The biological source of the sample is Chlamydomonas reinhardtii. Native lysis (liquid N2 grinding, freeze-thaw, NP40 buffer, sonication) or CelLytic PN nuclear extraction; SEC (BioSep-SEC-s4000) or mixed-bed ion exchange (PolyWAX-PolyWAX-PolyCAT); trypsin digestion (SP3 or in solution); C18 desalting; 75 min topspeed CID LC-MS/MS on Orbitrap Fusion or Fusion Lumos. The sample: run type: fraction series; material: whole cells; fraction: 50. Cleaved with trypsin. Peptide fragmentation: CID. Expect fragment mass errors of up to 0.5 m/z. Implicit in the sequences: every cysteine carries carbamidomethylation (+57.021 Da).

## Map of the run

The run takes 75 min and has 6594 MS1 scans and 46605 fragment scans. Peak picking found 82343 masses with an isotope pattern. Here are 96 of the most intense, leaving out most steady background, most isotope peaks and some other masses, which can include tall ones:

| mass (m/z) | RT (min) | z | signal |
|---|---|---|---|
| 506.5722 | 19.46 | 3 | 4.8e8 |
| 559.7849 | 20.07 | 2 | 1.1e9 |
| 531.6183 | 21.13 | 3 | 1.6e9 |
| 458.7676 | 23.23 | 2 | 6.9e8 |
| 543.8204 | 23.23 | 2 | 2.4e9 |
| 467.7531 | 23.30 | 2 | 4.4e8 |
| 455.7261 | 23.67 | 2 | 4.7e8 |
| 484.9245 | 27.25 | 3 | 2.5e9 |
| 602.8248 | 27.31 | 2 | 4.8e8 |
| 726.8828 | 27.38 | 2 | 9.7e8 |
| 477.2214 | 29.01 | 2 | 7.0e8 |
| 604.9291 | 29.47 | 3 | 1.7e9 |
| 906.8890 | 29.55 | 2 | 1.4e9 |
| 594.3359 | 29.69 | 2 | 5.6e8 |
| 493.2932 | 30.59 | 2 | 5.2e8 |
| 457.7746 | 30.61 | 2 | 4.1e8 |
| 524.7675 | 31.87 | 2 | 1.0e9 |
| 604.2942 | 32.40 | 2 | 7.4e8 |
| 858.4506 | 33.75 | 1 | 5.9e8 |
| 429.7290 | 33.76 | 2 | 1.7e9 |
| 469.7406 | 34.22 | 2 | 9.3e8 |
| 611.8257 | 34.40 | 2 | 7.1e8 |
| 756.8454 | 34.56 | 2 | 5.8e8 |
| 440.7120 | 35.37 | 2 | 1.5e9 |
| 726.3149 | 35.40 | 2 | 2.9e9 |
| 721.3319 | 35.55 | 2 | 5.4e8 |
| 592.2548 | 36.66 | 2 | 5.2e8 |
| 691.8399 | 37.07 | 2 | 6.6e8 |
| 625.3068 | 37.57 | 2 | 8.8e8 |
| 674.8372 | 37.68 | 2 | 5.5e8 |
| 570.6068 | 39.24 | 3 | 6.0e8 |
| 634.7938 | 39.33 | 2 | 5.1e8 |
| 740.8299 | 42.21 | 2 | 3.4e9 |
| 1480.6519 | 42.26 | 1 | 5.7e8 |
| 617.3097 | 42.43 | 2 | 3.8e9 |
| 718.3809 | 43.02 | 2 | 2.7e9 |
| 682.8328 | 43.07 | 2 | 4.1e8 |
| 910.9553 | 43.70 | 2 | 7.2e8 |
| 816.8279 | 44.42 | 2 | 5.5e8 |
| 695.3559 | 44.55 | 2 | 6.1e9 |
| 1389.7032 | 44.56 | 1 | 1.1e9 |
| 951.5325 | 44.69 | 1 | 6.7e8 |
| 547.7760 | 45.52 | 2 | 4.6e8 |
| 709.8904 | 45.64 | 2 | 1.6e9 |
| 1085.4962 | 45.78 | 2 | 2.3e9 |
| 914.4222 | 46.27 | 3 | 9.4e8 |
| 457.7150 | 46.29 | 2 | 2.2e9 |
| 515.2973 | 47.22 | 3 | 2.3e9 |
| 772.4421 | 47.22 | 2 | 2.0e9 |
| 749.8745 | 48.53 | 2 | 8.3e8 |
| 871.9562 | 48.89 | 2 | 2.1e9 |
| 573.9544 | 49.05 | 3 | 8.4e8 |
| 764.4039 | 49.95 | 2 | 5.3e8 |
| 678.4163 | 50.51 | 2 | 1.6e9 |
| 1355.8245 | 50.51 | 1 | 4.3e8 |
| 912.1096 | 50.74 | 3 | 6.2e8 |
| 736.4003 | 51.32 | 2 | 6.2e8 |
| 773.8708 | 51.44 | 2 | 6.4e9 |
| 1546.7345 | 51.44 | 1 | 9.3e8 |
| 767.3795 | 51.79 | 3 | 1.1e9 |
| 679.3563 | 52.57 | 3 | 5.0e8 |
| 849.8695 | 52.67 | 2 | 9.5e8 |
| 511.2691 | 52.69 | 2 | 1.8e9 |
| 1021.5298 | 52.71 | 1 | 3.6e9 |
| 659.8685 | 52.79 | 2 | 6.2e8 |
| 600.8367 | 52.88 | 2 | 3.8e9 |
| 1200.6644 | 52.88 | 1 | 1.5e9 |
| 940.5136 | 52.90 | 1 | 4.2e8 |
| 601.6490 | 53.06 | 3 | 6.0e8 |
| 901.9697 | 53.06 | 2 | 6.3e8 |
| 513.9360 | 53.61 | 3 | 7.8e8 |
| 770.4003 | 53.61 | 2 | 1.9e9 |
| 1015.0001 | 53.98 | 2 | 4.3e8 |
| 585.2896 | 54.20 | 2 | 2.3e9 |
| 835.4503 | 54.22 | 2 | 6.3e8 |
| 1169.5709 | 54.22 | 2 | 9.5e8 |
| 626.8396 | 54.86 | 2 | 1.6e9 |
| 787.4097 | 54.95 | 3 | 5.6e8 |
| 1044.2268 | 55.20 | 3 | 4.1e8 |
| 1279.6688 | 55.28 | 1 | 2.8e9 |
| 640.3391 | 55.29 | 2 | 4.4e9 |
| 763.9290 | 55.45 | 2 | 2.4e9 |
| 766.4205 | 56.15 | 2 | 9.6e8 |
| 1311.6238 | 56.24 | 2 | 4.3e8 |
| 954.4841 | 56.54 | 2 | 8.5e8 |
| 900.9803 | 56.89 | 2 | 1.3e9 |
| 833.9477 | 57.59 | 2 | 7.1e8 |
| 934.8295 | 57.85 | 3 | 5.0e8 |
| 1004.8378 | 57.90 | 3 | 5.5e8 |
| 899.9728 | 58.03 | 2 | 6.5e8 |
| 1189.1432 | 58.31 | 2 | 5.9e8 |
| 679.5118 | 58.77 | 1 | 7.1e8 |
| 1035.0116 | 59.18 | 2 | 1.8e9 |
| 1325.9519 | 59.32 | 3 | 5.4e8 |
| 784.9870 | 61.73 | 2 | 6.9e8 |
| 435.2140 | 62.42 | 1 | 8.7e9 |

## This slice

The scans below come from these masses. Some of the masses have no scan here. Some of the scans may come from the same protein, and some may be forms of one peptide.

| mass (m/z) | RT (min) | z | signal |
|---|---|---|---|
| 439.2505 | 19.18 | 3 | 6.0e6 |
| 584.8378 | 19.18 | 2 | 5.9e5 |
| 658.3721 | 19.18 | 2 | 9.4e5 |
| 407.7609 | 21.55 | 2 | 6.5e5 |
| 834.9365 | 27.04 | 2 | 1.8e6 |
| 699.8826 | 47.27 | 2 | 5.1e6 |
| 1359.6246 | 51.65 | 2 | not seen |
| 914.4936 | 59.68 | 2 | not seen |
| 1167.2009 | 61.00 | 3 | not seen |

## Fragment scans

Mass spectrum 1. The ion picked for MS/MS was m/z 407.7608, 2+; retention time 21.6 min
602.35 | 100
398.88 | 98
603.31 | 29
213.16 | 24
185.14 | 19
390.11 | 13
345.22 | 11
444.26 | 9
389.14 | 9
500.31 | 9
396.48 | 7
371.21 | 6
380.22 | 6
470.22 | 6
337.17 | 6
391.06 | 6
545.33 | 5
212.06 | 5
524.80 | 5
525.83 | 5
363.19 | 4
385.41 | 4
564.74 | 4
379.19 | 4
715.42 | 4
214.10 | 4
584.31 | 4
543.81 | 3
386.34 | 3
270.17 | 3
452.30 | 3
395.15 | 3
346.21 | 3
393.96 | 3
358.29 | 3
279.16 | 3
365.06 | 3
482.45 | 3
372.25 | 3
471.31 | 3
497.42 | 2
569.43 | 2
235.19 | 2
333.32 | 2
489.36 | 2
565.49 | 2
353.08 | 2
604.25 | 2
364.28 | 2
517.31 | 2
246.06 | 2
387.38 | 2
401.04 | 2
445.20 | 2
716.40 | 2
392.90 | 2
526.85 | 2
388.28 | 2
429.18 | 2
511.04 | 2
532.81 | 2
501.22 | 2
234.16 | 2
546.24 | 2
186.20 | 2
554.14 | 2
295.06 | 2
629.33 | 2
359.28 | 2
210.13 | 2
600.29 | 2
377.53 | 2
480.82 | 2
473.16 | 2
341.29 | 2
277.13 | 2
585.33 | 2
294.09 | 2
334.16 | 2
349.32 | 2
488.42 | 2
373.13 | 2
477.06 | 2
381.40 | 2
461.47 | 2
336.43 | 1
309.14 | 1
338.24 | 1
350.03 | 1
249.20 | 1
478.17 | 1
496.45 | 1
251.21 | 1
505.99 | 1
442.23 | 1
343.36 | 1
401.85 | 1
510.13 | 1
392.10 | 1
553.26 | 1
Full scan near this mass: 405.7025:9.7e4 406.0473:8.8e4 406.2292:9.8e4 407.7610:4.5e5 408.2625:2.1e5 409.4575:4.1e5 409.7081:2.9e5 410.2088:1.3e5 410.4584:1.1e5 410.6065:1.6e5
Ion assignments: 246.06: y2, 345.22: y3, 444.26: y4, 545.33: y5, 602.35: y6, 715.42: y7, 213.16: b2, 270.17: b3, 371.21: b4, 470.22: b5, 569.43: b6, 584.31: y6-H2O, 452.30: b5-H2O, 185.14: a2, 398.88: precursor-H2O 2+, 445.20: y4 M+1, 546.24: y5 M+1, 603.31: y6 M+1, 716.40: y7 M+1
Matches:
1. VLGTVVAR [99%]

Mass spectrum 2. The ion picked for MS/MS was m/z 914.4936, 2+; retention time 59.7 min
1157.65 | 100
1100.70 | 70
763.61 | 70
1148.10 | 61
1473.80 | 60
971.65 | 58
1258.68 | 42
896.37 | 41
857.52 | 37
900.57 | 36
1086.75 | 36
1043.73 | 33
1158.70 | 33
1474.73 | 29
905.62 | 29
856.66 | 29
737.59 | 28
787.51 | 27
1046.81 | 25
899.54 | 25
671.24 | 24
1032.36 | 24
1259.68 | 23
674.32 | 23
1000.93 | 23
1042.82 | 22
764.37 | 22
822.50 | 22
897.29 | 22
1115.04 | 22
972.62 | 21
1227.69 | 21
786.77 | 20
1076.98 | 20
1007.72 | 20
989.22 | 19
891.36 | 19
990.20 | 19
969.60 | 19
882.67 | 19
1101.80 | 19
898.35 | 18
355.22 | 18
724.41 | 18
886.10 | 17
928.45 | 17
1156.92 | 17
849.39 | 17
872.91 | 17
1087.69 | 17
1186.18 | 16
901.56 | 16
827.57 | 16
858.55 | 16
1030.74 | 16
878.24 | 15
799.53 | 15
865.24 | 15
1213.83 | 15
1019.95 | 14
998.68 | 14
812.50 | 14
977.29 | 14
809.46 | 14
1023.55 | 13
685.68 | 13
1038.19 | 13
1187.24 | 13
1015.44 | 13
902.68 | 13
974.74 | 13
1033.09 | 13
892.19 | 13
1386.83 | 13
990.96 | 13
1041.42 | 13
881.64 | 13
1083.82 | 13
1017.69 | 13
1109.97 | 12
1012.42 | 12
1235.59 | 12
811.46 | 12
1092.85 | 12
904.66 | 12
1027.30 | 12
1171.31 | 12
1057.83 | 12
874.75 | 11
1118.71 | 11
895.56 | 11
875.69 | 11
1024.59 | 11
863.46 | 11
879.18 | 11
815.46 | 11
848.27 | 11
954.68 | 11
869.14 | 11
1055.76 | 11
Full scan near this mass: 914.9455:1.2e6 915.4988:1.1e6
Ion assignments: 674.32: y5, 787.51: y6, 900.57: y7, 971.65: y8, 1086.75: y9, 1157.65: y10, 1258.68: y11, 1386.83: y12, 1473.80: y13, 737.59: y13 2+, 822.50: y15 2+, 355.22: b4, 671.24: b7, 857.52: b9, 928.45: b10, 724.41: b8-H2O, 1023.55: b11-H2O, 905.62: precursor-H2O 2+, 858.55: b9 M+1, 901.56: y7 M+1, 972.62: y8 M+1, 1024.59: b11-H2O M+1, 1087.69: y9 M+1, 1158.70: y10 M+1, 1259.68: y11 M+1, 1474.73: y13 M+1
Matches:
1. (ac)-AAAVSQTADALIEELKR [99%]

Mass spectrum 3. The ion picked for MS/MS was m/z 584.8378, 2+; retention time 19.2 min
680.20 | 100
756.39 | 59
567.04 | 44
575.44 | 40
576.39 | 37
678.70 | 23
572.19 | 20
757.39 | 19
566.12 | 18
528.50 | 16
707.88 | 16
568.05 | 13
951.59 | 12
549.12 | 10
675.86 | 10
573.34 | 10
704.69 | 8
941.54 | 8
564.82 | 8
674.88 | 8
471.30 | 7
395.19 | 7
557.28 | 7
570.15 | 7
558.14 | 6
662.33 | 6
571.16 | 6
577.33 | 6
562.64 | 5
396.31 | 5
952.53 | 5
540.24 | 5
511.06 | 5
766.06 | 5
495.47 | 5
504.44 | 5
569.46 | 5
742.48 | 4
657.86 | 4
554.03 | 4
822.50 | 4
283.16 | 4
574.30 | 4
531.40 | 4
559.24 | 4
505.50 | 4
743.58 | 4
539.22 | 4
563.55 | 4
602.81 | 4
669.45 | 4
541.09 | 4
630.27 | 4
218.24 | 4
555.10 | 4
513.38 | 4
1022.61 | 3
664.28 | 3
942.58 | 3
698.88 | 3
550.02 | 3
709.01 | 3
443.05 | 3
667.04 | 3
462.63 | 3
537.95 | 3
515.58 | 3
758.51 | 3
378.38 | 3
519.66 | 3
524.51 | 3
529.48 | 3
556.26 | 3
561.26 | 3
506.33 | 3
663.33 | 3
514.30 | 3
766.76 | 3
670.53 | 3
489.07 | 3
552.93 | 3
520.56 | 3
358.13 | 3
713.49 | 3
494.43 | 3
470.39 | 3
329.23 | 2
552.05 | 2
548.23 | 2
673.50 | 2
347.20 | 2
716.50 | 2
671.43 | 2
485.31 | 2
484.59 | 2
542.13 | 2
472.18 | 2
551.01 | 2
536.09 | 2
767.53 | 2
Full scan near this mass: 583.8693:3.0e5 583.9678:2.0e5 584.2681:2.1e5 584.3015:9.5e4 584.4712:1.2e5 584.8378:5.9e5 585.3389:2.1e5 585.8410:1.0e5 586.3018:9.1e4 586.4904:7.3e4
Ion assignments: 218.24: y2, 347.20: y3, 531.40: y5, 756.39: y7, 941.54: y9, 528.50: y10 2+, 822.50: b8, 951.59: b9, 1022.61: b10, 395.19: b4-H2O, 575.44: precursor-H2O 2+, 757.39: y7 M+1, 942.58: y9 M+1, 952.53: b9 M+1
Matches:
1. INGKPQAIEAK [99%]

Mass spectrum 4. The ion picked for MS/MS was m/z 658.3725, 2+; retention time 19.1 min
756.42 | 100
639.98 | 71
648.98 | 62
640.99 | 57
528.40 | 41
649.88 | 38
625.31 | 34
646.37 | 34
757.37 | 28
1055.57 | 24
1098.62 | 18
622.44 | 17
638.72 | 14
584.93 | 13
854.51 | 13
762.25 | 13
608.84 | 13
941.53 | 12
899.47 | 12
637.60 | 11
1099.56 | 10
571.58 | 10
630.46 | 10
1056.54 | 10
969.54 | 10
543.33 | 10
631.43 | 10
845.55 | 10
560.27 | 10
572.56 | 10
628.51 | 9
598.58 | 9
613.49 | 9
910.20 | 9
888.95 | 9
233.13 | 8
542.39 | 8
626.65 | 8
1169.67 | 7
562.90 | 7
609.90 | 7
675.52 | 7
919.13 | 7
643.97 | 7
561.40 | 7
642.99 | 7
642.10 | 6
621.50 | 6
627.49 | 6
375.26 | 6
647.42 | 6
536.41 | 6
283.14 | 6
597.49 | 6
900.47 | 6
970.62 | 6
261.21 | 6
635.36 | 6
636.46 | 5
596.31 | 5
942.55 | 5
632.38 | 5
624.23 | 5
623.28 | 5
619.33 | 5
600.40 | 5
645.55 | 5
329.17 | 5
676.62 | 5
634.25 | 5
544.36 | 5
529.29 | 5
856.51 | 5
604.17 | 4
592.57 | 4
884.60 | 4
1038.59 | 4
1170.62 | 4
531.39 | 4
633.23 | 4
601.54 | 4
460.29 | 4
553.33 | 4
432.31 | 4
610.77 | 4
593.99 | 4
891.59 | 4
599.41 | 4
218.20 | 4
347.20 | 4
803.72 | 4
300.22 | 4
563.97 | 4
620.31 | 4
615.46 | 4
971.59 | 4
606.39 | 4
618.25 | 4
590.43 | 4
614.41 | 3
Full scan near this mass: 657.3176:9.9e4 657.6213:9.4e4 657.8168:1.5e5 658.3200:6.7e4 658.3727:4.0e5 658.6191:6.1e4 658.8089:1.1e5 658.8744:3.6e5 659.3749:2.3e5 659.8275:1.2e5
Compared with scan 3, the neutral mass is about 147.07 Da heavier. The two peak together, so the shorter may have broken off the longer in the ion source. Shared peaks include scan 3's y2, y5, y7, y9 and y10 2+. Shifted by that mass: scan 3's b8 to 969.54 (b9 here), b9 to 1098.62 (b10 here), b10 to 1169.67 (b11 here).
Ion assignments: 218.20: y2, 460.29: y4, 531.39: y5, 756.42: y7, 884.60: y8, 941.53: y9, 1055.57: y10, 528.40: y10 2+, 584.93: y11 2+, 261.21: b2, 375.26: b3, 432.31: b4, 560.27: b5, 856.51: b8, 969.54: b9, 1098.62: b10, 1169.67: b11, 1038.59: y10-NH3, 542.39: b5-H2O, 543.33: b5-NH3, 233.13: a2, 648.98: precursor-H2O 2+, 544.36: b5-NH3 M+1, 757.37: y7 M+1, 942.55: y9 M+1, 970.62: b9 M+1, 1056.54: y10 M+1, 1099.56: b10 M+1, 1170.62: b11 M+1
Matches:
1. FINGKPQAIEAK [99%]

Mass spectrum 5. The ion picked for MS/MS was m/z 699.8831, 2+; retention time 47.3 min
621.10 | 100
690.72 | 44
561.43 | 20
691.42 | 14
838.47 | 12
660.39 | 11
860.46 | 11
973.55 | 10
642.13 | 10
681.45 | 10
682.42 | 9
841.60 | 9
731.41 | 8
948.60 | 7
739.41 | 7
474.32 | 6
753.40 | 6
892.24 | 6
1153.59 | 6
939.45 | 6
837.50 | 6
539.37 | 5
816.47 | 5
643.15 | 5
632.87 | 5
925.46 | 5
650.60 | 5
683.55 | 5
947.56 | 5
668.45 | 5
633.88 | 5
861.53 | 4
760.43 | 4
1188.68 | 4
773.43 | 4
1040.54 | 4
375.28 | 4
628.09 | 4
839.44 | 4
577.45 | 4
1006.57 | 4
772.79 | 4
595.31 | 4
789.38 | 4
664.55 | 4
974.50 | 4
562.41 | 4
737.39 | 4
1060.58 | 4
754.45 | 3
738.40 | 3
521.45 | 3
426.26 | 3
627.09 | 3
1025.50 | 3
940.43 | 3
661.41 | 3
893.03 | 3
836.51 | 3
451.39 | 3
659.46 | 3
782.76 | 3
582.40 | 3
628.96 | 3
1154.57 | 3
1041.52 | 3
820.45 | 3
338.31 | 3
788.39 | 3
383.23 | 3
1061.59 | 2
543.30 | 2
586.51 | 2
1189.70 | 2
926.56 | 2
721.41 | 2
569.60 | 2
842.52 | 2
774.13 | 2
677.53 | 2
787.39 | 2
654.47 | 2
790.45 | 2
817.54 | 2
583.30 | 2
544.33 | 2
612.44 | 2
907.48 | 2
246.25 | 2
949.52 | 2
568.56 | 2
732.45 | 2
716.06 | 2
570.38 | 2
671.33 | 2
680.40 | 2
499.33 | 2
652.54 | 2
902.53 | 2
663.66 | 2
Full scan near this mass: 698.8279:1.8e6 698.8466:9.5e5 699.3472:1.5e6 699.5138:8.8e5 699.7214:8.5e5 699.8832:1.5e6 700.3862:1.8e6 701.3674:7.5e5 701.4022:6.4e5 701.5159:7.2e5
Ion assignments: 246.25: y2, 375.28: y3, 474.32: y4, 561.43: y5, 660.39: y6, 731.41: y7, 860.46: y8, 973.55: y9, 621.10: y12 2+, 426.26: b5, 539.37: b6, 668.45: b7, 739.41: b8, 838.47: b9, 925.46: b10, 1153.59: b12, 543.30: y5-H2O, 721.41: b8-H2O, 820.45: b9-H2O, 907.48: b10-H2O, 1006.57: b11-H2O, 690.72: precursor-H2O 2+, 562.41: y5 M+1, 661.41: y6 M+1, 732.45: y7 M+1, 839.44: b9 M+1, 861.53: y8 M+1, 926.56: b10 M+1, 974.50: y9 M+1, 1154.57: b12 M+1
Matches:
1. ASPGLLEAVSVEAR [99%]

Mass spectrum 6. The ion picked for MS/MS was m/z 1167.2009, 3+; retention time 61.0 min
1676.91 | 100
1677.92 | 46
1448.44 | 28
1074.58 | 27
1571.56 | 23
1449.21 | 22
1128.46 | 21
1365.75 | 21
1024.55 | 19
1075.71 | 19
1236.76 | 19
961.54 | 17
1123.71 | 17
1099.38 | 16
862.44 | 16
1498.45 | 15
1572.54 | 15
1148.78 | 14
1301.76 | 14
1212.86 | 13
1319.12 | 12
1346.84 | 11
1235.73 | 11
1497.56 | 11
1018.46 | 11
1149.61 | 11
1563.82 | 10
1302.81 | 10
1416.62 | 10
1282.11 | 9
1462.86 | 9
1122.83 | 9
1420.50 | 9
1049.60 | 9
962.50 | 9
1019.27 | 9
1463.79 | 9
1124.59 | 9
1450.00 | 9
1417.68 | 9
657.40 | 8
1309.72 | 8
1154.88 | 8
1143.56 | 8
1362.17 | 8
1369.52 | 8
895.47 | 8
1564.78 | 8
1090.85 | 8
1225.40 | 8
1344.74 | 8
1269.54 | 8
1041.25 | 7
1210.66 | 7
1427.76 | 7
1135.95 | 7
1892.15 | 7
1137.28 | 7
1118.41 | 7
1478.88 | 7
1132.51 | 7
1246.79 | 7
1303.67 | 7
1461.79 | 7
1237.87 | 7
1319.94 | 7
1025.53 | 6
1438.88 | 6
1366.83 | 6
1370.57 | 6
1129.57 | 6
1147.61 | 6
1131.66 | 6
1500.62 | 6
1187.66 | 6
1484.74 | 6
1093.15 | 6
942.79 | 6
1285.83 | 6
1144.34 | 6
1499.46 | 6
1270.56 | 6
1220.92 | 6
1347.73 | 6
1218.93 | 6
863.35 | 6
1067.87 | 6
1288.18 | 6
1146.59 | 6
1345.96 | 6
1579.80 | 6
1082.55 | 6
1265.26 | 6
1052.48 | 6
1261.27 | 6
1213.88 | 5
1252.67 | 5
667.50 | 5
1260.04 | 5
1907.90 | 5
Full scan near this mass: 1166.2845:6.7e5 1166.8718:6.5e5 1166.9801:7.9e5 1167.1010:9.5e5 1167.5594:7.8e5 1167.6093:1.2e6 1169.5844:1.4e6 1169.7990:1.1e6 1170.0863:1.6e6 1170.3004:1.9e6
Ion assignments: none
Matches: no peptide assigned

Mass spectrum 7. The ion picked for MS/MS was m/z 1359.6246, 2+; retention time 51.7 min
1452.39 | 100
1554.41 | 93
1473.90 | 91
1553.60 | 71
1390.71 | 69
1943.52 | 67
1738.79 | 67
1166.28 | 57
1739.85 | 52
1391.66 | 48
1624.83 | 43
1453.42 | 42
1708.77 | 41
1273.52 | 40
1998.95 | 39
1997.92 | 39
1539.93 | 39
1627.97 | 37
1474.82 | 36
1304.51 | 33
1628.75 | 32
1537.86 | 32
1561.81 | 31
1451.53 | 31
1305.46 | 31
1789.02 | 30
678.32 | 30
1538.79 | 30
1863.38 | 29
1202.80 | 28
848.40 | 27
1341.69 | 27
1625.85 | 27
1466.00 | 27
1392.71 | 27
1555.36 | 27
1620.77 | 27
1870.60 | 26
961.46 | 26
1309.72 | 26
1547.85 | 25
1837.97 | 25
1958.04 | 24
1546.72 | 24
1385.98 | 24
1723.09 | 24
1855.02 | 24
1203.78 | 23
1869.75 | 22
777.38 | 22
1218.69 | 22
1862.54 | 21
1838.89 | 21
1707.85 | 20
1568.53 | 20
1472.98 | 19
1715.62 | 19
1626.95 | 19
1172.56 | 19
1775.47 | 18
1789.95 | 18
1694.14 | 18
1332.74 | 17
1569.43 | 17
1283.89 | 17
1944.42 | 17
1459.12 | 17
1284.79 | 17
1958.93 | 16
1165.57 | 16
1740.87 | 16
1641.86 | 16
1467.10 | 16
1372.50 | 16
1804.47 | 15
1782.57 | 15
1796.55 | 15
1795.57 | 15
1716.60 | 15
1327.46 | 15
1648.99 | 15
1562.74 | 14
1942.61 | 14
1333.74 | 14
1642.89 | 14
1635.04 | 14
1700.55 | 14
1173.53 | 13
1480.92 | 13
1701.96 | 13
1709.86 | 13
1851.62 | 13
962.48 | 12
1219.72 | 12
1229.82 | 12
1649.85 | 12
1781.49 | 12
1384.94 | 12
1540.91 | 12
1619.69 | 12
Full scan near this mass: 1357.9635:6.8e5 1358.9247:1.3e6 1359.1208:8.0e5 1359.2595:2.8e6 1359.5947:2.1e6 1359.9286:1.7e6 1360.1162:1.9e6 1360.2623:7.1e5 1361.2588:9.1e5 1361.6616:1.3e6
Ion assignments: none
Matches: no confident match

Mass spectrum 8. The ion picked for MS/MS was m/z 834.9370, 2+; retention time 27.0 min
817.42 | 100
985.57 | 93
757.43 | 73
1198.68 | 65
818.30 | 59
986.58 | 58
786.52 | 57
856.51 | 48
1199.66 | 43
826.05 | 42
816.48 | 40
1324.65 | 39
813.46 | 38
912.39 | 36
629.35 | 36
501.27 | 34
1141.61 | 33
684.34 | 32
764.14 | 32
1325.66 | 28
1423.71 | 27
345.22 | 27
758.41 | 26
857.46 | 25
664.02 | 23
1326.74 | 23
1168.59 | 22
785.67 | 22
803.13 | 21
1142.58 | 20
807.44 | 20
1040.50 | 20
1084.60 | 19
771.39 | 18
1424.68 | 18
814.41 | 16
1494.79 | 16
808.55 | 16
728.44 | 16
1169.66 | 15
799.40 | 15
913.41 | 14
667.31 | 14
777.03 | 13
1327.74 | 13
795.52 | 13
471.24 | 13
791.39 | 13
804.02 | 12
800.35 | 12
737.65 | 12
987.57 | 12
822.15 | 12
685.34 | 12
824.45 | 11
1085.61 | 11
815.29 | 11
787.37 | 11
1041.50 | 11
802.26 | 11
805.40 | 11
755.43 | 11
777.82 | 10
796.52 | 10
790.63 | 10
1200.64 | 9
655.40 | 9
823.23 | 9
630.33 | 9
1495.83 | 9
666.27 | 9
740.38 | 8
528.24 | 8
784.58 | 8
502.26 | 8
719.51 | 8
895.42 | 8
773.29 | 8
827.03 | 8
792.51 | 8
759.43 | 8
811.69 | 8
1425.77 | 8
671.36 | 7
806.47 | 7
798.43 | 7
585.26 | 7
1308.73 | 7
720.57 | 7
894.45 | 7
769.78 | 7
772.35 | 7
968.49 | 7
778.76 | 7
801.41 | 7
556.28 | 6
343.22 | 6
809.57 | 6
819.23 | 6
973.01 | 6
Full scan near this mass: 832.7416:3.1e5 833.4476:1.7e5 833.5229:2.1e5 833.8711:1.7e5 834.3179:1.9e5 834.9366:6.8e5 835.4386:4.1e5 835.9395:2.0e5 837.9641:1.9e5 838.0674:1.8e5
Ion assignments: 345.22: y3, 501.27: y5, 629.35: y6, 757.43: y7, 856.51: y8, 985.57: y9, 1084.60: y10, 1141.61: y11, 1198.68: y12, 1326.74: y13, 664.02: y13 2+, 728.44: y14 2+, 764.14: y15 2+, 799.40: y16 2+, 343.22: b4, 471.24: b5, 528.24: b6, 585.26: b7, 684.34: b8, 813.46: b9, 912.39: b10, 1040.50: b11, 1168.59: b12, 1324.65: b14, 1423.71: b15, 1494.79: b16, 740.38: y7-NH3, 968.49: y9-NH3, 1308.73: y13-H2O, 666.27: b8-H2O, 667.31: b8-NH3, 894.45: b10-H2O, 895.42: b10-NH3, 826.05: precursor-H2O 2+, 502.26: y5 M+1, 630.33: y6 M+1, 685.34: b8 M+1, 758.41: y7 M+1, 814.41: b9 M+1, 857.46: y8 M+1, 913.41: b10 M+1, 986.58: y9 M+1, 1041.50: b11 M+1, 1085.61: y10 M+1, 1142.58: y11 M+1, 1169.66: b12 M+1, 1199.66: y12 M+1, 1325.66: b14 M+1, 1327.74: y13 M+1, 1424.68: b15 M+1, 1495.83: b16 M+1
Matches:
1. AAAEQGGVEVQQGVVAR [99%]

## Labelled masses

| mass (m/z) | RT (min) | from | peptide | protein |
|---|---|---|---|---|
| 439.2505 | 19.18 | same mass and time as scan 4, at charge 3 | FINGKPQAIEAK | Photosystem II reaction center Psb28 protein (A8III5) |
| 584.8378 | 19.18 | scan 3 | INGKPQAIEAK | Photosystem II reaction center Psb28 protein (A8III5) |
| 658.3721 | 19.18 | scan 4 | FINGKPQAIEAK | Photosystem II reaction center Psb28 protein (A8III5) |
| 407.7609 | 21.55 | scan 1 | VLGTVVAR | Ribosome-recycling factor, chloroplastic (A0A2K3D720) |
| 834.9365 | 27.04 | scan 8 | AAAEQGGVEVQQGVVAR | Uncharacterized protein (A0A2K3D1K6) |
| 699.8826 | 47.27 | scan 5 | ASPGLLEAVSVEAR | Ribosome-recycling factor, chloroplastic (A0A2K3D720) |
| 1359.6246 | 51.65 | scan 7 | unassigned | - |
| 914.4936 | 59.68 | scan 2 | (ac)-AAAVSQTADALIEELKR | Uncharacterized protein (A0A2K3D1K6) |
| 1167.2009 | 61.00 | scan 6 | unassigned | - |

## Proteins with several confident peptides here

- Scans 1 and 5: 2 peptides of Ribosome-recycling factor, chloroplastic (CHLRE_12g545177v5, A0A2K3D720). These scans cover residues 120-133 and 147-154 of its 278 residues.
- Scans 2 and 8: 2 peptides of Uncharacterized protein (CHLRE_12g483600v5, A0A2K3D1K6). These scans cover residues 2-18 and 323-339 of its 837 residues.
- Scans 3 and 4: 2 peptides of Photosystem II reaction center Psb28 protein (CHLRE_10g440450v5, A8III5). These scans cover residues 104-115 of its 144 residues.